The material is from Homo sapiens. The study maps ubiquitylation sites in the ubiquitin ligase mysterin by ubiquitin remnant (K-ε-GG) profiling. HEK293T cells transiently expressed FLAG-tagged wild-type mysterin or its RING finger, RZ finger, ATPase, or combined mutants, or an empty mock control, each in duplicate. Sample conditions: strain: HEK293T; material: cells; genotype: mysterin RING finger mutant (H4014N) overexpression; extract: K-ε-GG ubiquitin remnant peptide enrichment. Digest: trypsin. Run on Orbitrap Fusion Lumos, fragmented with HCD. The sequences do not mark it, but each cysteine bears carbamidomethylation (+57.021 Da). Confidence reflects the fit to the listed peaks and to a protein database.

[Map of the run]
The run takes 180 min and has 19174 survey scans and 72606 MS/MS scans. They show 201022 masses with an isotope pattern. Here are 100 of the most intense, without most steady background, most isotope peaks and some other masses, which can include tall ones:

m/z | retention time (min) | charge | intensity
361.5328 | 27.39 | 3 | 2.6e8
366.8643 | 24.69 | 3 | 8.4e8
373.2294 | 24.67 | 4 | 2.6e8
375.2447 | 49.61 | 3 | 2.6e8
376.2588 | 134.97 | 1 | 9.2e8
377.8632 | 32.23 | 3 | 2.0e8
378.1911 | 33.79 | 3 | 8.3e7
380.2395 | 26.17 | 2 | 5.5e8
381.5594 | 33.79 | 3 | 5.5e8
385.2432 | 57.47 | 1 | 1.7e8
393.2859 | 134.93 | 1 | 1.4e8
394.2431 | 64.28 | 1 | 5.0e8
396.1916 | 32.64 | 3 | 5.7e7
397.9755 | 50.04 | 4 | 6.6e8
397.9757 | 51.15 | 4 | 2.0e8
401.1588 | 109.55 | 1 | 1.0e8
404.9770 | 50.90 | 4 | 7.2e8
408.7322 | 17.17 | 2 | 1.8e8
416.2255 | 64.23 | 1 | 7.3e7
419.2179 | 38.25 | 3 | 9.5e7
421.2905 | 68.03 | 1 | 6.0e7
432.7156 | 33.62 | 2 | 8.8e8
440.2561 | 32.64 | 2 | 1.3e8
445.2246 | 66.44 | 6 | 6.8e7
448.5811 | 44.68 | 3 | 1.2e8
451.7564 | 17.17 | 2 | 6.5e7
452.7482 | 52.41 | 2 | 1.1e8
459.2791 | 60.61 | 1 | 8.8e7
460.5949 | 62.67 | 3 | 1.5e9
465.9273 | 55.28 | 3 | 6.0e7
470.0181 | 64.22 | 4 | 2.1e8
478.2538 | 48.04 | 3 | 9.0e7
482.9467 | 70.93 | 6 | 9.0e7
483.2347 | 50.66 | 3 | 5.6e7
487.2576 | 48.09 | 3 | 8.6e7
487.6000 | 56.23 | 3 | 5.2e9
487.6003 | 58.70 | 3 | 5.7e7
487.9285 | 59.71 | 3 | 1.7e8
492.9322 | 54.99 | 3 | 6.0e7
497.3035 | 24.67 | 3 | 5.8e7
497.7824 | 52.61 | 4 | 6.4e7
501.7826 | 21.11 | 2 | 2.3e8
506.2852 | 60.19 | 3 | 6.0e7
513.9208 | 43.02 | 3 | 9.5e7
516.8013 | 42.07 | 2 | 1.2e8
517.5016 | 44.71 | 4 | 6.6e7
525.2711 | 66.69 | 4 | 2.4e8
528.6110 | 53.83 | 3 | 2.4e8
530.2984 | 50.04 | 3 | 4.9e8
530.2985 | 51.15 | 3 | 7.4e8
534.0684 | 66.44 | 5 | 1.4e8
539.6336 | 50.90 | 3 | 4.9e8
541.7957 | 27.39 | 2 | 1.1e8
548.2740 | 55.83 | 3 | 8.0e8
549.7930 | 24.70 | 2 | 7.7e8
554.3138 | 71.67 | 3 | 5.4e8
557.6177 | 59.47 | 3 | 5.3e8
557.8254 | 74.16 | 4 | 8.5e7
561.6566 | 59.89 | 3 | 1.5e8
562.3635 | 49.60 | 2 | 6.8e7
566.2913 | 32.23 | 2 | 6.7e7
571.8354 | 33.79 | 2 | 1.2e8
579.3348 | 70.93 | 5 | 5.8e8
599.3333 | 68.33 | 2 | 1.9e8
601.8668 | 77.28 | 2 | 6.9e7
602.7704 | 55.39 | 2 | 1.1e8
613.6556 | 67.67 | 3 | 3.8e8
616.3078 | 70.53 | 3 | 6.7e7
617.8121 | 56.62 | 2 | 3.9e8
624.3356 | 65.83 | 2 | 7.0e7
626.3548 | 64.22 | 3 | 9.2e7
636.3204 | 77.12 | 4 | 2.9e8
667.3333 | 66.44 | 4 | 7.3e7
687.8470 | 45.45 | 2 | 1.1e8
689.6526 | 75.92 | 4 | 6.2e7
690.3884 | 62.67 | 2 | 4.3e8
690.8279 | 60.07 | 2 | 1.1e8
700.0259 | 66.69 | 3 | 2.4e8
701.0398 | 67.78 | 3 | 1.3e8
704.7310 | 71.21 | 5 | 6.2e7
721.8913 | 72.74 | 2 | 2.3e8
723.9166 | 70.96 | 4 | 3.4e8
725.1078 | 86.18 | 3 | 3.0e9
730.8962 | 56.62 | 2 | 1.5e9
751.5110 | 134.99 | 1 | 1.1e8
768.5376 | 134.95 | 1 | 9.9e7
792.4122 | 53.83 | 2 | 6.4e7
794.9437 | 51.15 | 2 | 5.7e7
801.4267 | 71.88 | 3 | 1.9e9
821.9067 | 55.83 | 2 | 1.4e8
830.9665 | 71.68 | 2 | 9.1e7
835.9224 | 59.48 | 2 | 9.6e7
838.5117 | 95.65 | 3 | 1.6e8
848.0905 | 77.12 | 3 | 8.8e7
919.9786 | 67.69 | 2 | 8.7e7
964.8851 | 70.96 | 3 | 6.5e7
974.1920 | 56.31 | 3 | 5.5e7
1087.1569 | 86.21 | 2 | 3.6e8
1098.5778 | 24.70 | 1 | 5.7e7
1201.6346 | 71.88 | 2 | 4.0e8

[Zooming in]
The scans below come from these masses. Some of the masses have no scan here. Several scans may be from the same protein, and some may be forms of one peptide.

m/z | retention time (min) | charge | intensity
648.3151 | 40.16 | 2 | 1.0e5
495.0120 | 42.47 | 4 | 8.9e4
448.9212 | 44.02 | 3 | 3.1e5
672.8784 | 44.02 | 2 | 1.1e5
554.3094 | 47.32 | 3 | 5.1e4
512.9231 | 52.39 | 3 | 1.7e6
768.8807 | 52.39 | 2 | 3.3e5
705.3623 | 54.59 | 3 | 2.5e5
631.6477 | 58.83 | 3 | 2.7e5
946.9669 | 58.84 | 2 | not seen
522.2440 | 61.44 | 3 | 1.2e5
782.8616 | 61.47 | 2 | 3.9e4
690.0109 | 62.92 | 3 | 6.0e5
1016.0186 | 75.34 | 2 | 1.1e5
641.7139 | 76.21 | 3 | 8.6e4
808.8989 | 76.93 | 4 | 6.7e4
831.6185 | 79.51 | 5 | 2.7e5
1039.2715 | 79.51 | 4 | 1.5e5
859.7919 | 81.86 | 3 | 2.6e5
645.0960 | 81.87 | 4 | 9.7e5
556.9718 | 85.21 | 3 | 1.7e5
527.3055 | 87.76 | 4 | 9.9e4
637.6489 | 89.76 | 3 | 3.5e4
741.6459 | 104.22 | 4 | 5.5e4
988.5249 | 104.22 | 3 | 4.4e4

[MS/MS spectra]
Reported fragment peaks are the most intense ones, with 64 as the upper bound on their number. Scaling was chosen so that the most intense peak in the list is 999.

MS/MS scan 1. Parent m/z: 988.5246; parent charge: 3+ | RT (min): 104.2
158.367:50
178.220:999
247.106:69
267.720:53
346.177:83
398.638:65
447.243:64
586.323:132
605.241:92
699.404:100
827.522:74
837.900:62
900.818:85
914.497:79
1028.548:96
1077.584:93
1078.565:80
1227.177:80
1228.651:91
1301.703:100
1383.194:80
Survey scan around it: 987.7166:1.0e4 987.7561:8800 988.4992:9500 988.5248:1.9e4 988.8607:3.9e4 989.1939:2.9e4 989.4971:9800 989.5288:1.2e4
Proposed peptide: YTVFGK(gg)VIDGLETLDELEKLPVNEK 0.50; else YTVFGKVIDGLETLDELEK(gg)LPVNEK 0.10
The peaks do not settle the modification site.
Identified fragments (top candidate): 247.106 (b(2)-18), 346.177 (b(3)-18), 586.323 (y(5)), 699.404 (y(6)), 1077.584 (y(19)^2), 1227.177 (y(21)^2)

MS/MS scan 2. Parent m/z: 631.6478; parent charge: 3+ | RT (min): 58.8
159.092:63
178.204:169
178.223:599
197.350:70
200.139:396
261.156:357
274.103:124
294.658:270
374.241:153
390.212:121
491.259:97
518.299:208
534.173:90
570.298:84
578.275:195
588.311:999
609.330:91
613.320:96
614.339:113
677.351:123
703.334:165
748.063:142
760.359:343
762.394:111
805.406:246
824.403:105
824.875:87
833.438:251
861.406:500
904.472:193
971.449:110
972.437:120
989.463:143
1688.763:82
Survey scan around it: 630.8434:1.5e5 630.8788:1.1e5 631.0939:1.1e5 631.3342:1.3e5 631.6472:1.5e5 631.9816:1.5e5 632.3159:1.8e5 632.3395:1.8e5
Proposed peptide: NIK(gg)GFMVQTGDPTGTGR 0.99
Identified fragments: 200.139 (a(2)), 274.103 (internal TGD), 294.658 (y(6)^2), 390.212 (y(4)), 491.259 (y(5)), 570.298 (y(6)-18), 578.275 (internal K(gg)GFM), 588.311 (y(6)), 703.334 (y(7)), 760.359 (y(8)), 805.406 (b(6)), 824.403 (y(15)-18^2), 861.406 (y(9)), 904.472 (b(7)), 971.449 (y(10)-18), 972.437 (y(10)-17), 989.463 (y(10))

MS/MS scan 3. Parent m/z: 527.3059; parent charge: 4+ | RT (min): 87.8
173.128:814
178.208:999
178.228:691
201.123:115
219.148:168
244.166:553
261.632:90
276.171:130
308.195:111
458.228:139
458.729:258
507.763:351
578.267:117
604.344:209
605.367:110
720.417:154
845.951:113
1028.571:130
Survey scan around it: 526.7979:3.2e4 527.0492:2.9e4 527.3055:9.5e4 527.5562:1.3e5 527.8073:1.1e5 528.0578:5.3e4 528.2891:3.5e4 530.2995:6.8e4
Proposed peptide: SIFKPFIFVDDVK(gg)LVPK 0.50; else SIFK(gg)PFIFVDDVKLVPK 0.10
The peaks do not settle the modification site.
Identified fragments (top candidate): 173.128 (a(2)), 201.123 (b(2)), 244.166 (y(2)), 720.417 (b(6))

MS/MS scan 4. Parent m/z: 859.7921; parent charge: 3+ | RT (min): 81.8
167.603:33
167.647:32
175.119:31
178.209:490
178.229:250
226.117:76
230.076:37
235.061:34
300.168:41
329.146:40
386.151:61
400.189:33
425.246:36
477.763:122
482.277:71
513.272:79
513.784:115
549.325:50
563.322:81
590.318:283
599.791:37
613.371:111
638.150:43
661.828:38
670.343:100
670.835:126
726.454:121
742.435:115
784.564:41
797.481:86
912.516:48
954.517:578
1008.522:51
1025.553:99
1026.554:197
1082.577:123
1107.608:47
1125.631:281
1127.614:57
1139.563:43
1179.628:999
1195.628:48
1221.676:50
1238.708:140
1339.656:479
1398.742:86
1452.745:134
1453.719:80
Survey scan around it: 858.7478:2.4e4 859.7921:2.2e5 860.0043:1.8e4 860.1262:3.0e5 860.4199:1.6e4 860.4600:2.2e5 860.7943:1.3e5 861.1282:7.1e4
Proposed peptide: K(gg)GTVLLADNVICPGAPDFLAHVR 0.99
Identified fragments: 175.119 (y(1)), 226.117 (internal PGA), 230.076 (internal DN), 300.168 (b(2)), 329.146 (internal DNV), 386.151 (internal CPGA), 477.763 (y(8)^2), 482.277 (y(4)), 513.272 (y(9)^2), 513.784 (b(9)^2), 563.322 (b(10)^2), 590.318 (y(11)^2), 613.371 (b(5)), 661.828 (y(12)-17^2), 670.343 (y(12)^2), 726.454 (b(6)), 742.435 (y(6)), 797.481 (b(7)), 912.516 (b(8)), 954.517 (y(8)), 1008.522 (y(9)-17), 1025.553 (y(9)), 1026.554 (b(9)), 1082.577 (y(10)), 1107.608 (b(10)-18), 1125.631 (b(10)), 1179.628 (y(11)), 1221.676 (b(11)-17), 1238.708 (b(11)), 1339.656 (y(12)), 1398.742 (b(12)), 1452.745 (y(13))

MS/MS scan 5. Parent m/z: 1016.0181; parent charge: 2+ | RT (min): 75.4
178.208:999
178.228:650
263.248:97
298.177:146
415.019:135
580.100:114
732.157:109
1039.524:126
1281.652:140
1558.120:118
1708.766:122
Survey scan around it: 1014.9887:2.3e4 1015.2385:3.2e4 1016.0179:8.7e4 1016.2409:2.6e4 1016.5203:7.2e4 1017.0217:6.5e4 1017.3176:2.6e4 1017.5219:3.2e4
Proposed peptide: TTIFTDAK(gg)ESSTVFELK 0.60
Identified fragments: 298.177 (b(3)-18), 1039.524 (y(9)), 1281.652 (y(10))

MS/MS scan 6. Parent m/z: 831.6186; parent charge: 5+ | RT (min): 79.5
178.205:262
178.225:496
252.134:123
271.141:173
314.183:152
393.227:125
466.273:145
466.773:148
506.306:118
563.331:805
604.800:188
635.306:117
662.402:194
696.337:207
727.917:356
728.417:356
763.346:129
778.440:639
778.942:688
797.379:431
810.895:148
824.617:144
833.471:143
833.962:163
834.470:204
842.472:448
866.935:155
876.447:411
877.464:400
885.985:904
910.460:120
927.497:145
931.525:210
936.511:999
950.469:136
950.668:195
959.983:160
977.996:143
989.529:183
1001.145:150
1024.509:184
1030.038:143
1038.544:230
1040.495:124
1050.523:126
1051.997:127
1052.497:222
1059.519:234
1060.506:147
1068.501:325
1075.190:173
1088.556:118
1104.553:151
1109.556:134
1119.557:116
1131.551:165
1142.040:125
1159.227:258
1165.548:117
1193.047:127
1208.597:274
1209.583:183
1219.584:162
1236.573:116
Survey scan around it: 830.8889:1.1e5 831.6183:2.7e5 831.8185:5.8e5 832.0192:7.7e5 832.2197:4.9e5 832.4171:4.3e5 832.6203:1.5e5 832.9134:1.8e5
Proposed peptide: LYKDDQLLDDGK(gg)TLGECGFTSQTARPQAPATVGLAFR 0.99
Identified fragments: 393.227 (y(3)), 466.273 (y(9)^2), 466.773 (y(9)^2 isotope), 506.306 (y(4)), 563.331 (y(5)), 635.306 (b(5)), 662.402 (y(6)), 727.917 (y(14)^2), 728.417 (y(14)^2 isotope), 778.440 (y(15)^2), 778.942 (y(15)^2 isotope), 833.471 (y(16)-18^2), 833.962 (y(16)-17^2), 834.470 (y(8)), 842.472 (y(16)^2), 866.935 (b(14)^2), 876.447 (b(7)), 877.464 (y(17)-17^2), 885.985 (y(17)^2), 927.497 (y(18)-18^2), 931.525 (y(9)), 936.511 (y(18)^2), 959.983 (b(16)^2), 989.529 (b(8)), 1030.038 (y(20)-17^2), 1038.544 (y(20)^2), 1068.501 (b(18)^2), 1075.190 (b(28)^3), 1104.553 (b(9)), 1109.556 (y(21)-18^2), 1142.040 (b(19)^2), 1219.584 (b(10))

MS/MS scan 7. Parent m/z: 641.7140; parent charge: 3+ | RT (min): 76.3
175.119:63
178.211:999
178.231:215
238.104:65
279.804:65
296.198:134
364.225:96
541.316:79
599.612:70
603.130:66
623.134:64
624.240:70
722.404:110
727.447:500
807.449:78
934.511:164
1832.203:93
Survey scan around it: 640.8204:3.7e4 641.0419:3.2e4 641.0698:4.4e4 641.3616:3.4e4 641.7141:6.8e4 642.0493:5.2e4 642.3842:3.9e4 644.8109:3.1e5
Proposed peptide: VTLVVGASQDIIPQLK(gg)K 0.50; else VTLVVGASQDIIPQLKK(gg) 0.10
The peaks do not settle the modification site.
Identified fragments (top candidate): 296.198 (b(3)-18), 364.225 (y(5)^2), 727.447 (b(8))

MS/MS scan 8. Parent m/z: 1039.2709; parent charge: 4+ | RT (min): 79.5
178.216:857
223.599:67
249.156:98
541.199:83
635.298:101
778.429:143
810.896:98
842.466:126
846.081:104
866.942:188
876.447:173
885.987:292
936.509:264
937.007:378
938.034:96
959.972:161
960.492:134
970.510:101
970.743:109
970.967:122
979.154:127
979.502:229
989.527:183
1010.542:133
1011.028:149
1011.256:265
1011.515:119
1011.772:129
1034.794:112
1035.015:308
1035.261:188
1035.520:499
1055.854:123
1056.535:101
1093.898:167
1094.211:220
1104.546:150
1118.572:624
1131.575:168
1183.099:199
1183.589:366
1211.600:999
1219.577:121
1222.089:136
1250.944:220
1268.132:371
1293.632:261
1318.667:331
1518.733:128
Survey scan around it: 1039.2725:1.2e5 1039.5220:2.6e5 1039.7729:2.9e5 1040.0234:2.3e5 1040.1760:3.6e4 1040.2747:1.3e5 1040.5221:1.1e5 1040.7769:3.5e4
The same neutral mass as scan 6, at another charge and at about the same time. Shared peaks include scan 6's b(9), b(10), b(14)^2, b(16)^2, y(15)^2, y(16)^2, y(17)^2 and y(18)^2.
Proposed peptide: LYKDDQLLDDGK(gg)TLGECGFTSQTARPQAPATVGLAFR 0.90
Identified fragments: 249.156 (a(2)), 635.298 (b(5)), 778.429 (y(15)^2), 842.466 (y(16)^2), 866.942 (b(14)^2), 876.447 (b(7)), 885.987 (y(17)^2), 936.509 (y(18)^2), 937.007 (y(18)^2 isotope), 959.972 (b(16)^2), 979.154 (y(27)^3), 989.527 (b(8)), 1035.015 (precursor-17^4), 1035.261 (precursor-17^4 isotope), 1035.520 (precursor-17^4 2nd isotope), 1055.854 (y(29)^3), 1104.546 (b(9)), 1118.572 (y(21)^2), 1183.099 (y(22)^2), 1211.600 (y(23)^2), 1219.577 (b(10)), 1268.132 (y(24)^2), 1318.667 (y(25)^2), 1518.733 (b(12))

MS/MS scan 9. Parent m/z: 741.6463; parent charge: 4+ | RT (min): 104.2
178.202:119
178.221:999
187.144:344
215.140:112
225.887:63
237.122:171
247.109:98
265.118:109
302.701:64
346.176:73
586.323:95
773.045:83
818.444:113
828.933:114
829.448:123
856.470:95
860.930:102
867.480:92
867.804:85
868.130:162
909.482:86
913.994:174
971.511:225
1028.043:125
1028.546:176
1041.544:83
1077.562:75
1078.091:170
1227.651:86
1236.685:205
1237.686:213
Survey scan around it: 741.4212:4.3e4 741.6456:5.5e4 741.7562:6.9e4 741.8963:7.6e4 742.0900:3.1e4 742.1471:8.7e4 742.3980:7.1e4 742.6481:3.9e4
Proposed peptide: YTVFGK(gg)VIDGLETLDELEKLPVNEK 0.90
Identified fragments: 237.122 (a(2)), 247.109 (b(2)-18), 265.118 (b(2)), 346.176 (b(3)-18), 586.323 (y(5)), 818.444 (y(21)^3), 828.933 (y(14)^2), 867.480 (y(22)^3), 909.482 (b(7)), 913.994 (y(16)^2), 971.511 (y(17)^2), 1028.043 (y(18)^2), 1028.546 (y(18)^2 isotope), 1077.562 (y(19)^2)

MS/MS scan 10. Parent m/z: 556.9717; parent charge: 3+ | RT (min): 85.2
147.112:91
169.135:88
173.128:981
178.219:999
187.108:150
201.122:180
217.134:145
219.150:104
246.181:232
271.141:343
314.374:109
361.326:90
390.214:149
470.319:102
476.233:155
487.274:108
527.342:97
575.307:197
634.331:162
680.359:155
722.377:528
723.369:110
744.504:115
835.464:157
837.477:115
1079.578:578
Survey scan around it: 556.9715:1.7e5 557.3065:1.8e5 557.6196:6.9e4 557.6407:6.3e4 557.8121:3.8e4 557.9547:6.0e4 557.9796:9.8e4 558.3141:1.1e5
Proposed peptide: SIFK(gg)PFIFVDDVK 0.99
Identified fragments: 147.112 (y(1)), 173.128 (a(2)), 201.122 (b(2)), 246.181 (y(2)), 390.214 (internal FK(gg)), 476.233 (y(4)), 575.307 (y(5)), 634.331 (internal FK(gg)PF), 722.377 (y(6)), 835.464 (y(7)), 1079.578 (y(9))

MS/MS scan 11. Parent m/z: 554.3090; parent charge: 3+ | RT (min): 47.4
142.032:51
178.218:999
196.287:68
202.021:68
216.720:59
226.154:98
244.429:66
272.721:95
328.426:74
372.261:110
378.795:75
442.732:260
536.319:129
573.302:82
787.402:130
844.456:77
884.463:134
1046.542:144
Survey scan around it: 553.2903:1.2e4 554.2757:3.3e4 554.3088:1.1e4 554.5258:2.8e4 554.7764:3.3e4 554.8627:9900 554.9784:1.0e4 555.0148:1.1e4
Proposed peptide: AHTLILQPPSEK(gg)GR 0.60
Identified fragments: 442.732 (y(7)^2), 536.319 (b(5)), 787.402 (y(6)), 884.463 (y(7))

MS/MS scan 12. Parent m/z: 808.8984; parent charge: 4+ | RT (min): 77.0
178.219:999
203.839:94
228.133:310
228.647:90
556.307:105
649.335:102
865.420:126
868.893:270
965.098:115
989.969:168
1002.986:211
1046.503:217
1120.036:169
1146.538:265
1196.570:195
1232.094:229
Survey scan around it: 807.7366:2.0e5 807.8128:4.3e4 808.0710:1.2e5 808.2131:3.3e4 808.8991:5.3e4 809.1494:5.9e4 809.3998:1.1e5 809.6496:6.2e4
Proposed peptide: LNLSASNAAVAELK(gg)PDCCIDDVIHHEVK 0.60
Identified fragments: 228.133 (b(2)), 556.307 (internal AELK(gg)), 649.335 (y(5)), 868.893 (y(14)^2), 989.969 (y(15)^2), 1046.503 (y(16)^2), 1120.036 (b(20)-18^2), 1146.538 (y(18)^2)

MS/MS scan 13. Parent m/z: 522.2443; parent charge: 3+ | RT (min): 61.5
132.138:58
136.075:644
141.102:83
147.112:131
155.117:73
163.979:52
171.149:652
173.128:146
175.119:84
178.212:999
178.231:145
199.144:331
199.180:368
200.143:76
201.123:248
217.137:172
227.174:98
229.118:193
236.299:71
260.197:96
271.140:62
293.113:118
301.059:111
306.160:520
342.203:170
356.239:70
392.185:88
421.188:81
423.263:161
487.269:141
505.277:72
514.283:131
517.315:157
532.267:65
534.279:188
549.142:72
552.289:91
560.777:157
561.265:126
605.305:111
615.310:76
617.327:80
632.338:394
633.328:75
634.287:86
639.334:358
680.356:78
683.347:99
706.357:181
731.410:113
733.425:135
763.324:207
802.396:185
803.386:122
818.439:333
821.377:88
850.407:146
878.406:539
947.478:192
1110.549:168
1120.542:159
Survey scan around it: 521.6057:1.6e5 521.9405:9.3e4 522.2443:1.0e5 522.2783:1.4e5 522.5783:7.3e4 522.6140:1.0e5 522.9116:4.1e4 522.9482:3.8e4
Proposed peptide: K(gg)FEDEYSEYLK 0.99
Identified fragments: 136.075 (imm(Y)), 147.112 (y(1)), 260.197 (y(2)), 423.263 (y(3)), 634.287 (b(4)), 639.334 (y(5)), 763.324 (b(5)), 802.396 (y(6))

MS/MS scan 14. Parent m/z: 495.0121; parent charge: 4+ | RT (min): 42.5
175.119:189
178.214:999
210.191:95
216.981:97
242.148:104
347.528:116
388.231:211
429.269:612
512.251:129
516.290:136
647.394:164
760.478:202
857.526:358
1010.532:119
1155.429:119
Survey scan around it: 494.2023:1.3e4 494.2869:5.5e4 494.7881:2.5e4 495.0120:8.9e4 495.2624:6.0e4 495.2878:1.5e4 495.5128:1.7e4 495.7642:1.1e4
Proposed peptide: LQVK(gg)QNQHEELQNVR 0.90
Identified fragments: 175.119 (y(1)), 242.148 (b(2)), 388.231 (y(3)), 516.290 (y(4))

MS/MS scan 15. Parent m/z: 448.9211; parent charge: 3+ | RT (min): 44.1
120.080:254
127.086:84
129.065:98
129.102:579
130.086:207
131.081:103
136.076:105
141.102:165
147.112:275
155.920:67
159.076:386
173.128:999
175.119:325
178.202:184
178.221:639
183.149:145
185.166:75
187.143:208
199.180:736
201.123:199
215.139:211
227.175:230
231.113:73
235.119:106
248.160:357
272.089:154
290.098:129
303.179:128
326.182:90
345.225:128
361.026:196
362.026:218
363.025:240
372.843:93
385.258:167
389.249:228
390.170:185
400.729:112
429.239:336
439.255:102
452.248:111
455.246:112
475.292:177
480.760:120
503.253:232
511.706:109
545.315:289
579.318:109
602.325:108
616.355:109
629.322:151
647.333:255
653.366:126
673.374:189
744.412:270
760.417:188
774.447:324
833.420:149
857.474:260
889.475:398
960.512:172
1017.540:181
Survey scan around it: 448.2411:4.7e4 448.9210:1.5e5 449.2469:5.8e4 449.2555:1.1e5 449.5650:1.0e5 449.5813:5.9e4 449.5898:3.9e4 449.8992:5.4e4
Proposed peptide: ILTGADGK(gg)NLTK 0.99
Identified fragments: 129.102 (y(1)-18), 130.086 (y(1)-17), 147.112 (y(1)), 199.180 (a(2)), 227.175 (b(2)), 248.160 (y(2)), 475.292 (y(4)), 480.760 (y(8)^2), 774.447 (y(6)), 889.475 (y(7)), 960.512 (y(8)), 1017.540 (y(9))

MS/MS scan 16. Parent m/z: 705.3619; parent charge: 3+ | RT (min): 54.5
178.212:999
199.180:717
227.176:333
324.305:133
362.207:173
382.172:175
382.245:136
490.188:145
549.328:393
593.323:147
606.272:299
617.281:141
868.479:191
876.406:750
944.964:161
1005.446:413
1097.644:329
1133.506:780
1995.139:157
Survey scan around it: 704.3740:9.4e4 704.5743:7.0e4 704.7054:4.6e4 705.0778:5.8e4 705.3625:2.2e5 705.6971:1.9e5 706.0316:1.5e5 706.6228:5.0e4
Proposed peptide: LLAK(gg)AEQLGAEGNVDESQK 0.90
Identified fragments: 199.180 (a(2)), 227.176 (b(2)), 362.207 (y(3)), 606.272 (y(5)), 868.479 (b(7)), 876.406 (y(8)), 1005.446 (y(9)), 1133.506 (y(11))

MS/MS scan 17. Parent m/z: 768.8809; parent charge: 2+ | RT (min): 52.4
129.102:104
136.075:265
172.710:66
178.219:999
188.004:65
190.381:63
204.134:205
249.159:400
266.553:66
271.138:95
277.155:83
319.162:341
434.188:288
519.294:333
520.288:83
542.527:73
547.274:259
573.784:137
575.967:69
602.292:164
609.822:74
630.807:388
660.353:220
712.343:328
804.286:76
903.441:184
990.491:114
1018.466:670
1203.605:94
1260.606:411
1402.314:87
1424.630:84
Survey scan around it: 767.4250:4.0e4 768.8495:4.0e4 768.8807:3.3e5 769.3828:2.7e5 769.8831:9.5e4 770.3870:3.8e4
Proposed peptide: LYK(gg)DDQLLDDGK 0.99
Identified fragments: 129.102 (y(1)-18), 136.075 (imm(Y)), 204.134 (y(2)), 249.159 (a(2)), 277.155 (b(2)), 319.162 (y(3)), 434.188 (y(4)), 519.294 (b(3)), 547.274 (y(5)), 630.807 (y(10)^2), 660.353 (y(6)), 712.343 (y(11)^2), 903.441 (y(8)), 990.491 (b(7)), 1018.466 (y(9)), 1260.606 (y(10))

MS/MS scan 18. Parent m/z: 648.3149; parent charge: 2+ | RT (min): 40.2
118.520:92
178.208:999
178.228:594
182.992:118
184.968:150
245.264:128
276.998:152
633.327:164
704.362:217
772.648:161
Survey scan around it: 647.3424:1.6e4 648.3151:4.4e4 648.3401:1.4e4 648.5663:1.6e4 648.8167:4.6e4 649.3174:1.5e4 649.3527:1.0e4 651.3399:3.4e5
Proposed peptide: ADYEIASK(gg)ER 0.60
Identified fragments: 633.327 (y(4)), 704.362 (y(5))

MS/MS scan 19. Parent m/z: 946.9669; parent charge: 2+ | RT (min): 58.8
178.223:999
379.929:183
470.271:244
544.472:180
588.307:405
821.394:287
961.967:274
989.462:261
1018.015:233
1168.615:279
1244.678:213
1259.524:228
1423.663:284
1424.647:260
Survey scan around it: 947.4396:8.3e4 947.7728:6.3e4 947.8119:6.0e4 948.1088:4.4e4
Proposed peptide: NIK(gg)GFMVQTGDPTGTGR 0.60
Identified fragments: 470.271 (b(3)), 588.307 (y(6)), 989.462 (y(10)), 1423.663 (y(14))

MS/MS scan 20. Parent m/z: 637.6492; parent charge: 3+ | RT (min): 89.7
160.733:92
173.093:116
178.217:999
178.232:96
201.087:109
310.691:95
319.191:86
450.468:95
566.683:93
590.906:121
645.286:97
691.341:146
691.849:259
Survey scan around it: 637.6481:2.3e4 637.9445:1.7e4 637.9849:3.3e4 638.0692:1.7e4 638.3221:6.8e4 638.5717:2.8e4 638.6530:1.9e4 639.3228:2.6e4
Proposed peptide: AEMVVPDFSELFK(gg)ER 0.60
Identified fragments: 173.093 (a(2)), 201.087 (b(2)), 691.341 (y(10)^2)

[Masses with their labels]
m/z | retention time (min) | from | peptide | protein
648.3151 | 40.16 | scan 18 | ADYEIASK(gg)ER (uncertain) | LUC7L, if the peptide is right
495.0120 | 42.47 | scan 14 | LQVK(gg)QNQHEELQNVR | ATL2
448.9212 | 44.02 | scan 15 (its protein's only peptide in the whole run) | ILTGADGK(gg)NLTK | NUF2 (rests on one peptide)
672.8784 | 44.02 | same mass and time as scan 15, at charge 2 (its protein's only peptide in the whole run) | ILTGADGK(gg)NLTK | NUF2 (rests on one peptide)
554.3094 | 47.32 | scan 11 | AHTLILQPPSEK(gg)GR (uncertain) | ATP13A1, if the peptide is right
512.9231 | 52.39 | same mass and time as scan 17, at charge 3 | LYK(gg)DDQLLDDGK | ELOB
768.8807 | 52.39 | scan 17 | LYK(gg)DDQLLDDGK | ELOB
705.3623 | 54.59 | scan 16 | LLAK(gg)AEQLGAEGNVDESQK | LUC7L
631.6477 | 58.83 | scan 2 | NIK(gg)GFMVQTGDPTGTGR | PPIL3
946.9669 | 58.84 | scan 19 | NIK(gg)GFMVQTGDPTGTGR (uncertain) | PPIL3, if the peptide is right
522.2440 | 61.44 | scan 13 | K(gg)FEDEYSEYLK | PPIL3
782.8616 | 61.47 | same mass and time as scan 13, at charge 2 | K(gg)FEDEYSEYLK | PPIL3
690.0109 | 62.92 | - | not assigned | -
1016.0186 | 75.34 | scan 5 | TTIFTDAK(gg)ESSTVFELK (uncertain) | ELOB, if the peptide is right
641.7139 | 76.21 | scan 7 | VTLVVGASQDIIPQLK(gg)K (uncertain) | COMT, if the peptide is right
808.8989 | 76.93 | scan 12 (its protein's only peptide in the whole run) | LNLSASNAAVAELK(gg)PDCCIDDVIHHEVK (uncertain) | TRAPPC13, if the peptide is right (rests on one peptide)
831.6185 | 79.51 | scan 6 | LYKDDQLLDDGK(gg)TLGECGFTSQTARPQAPATVGLAFR | ELOB
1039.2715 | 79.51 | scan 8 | LYKDDQLLDDGK(gg)TLGECGFTSQTARPQAPATVGLAFR | ELOB
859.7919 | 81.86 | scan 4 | K(gg)GTVLLADNVICPGAPDFLAHVR | COMT
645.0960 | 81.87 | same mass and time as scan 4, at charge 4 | K(gg)GTVLLADNVICPGAPDFLAHVR | COMT
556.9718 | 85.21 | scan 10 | SIFK(gg)PFIFVDDVK | SCRN1
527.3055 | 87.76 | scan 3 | SIFKPFIFVDDVK(gg)LVPK (only a guess) | SCRN1, if the peptide is right
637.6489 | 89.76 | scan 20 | AEMVVPDFSELFK(gg)ER (uncertain) | ATP13A1, if the peptide is right
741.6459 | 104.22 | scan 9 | YTVFGK(gg)VIDGLETLDELEKLPVNEK | PPIL3
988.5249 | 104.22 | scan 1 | YTVFGK(gg)VIDGLETLDELEKLPVNEK (uncertain) | PPIL3, if the peptide is right

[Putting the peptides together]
- Scans 2, 9 and 13: 3 peptides of Peptidyl-prolyl cis-trans isomerase-like 3 (PPIL3, Q9H2H8). These scans cover residues 45-61, 70-80 and 115-139 of its 161 residues. Scans 1 and 19 may belong here too.
- Scans 6, 8 and 17: 2 peptides of Elongin-B (ELOB, Q15370). These scans cover residues 44-80 of its 118 residues. Scan 5 may belong here too.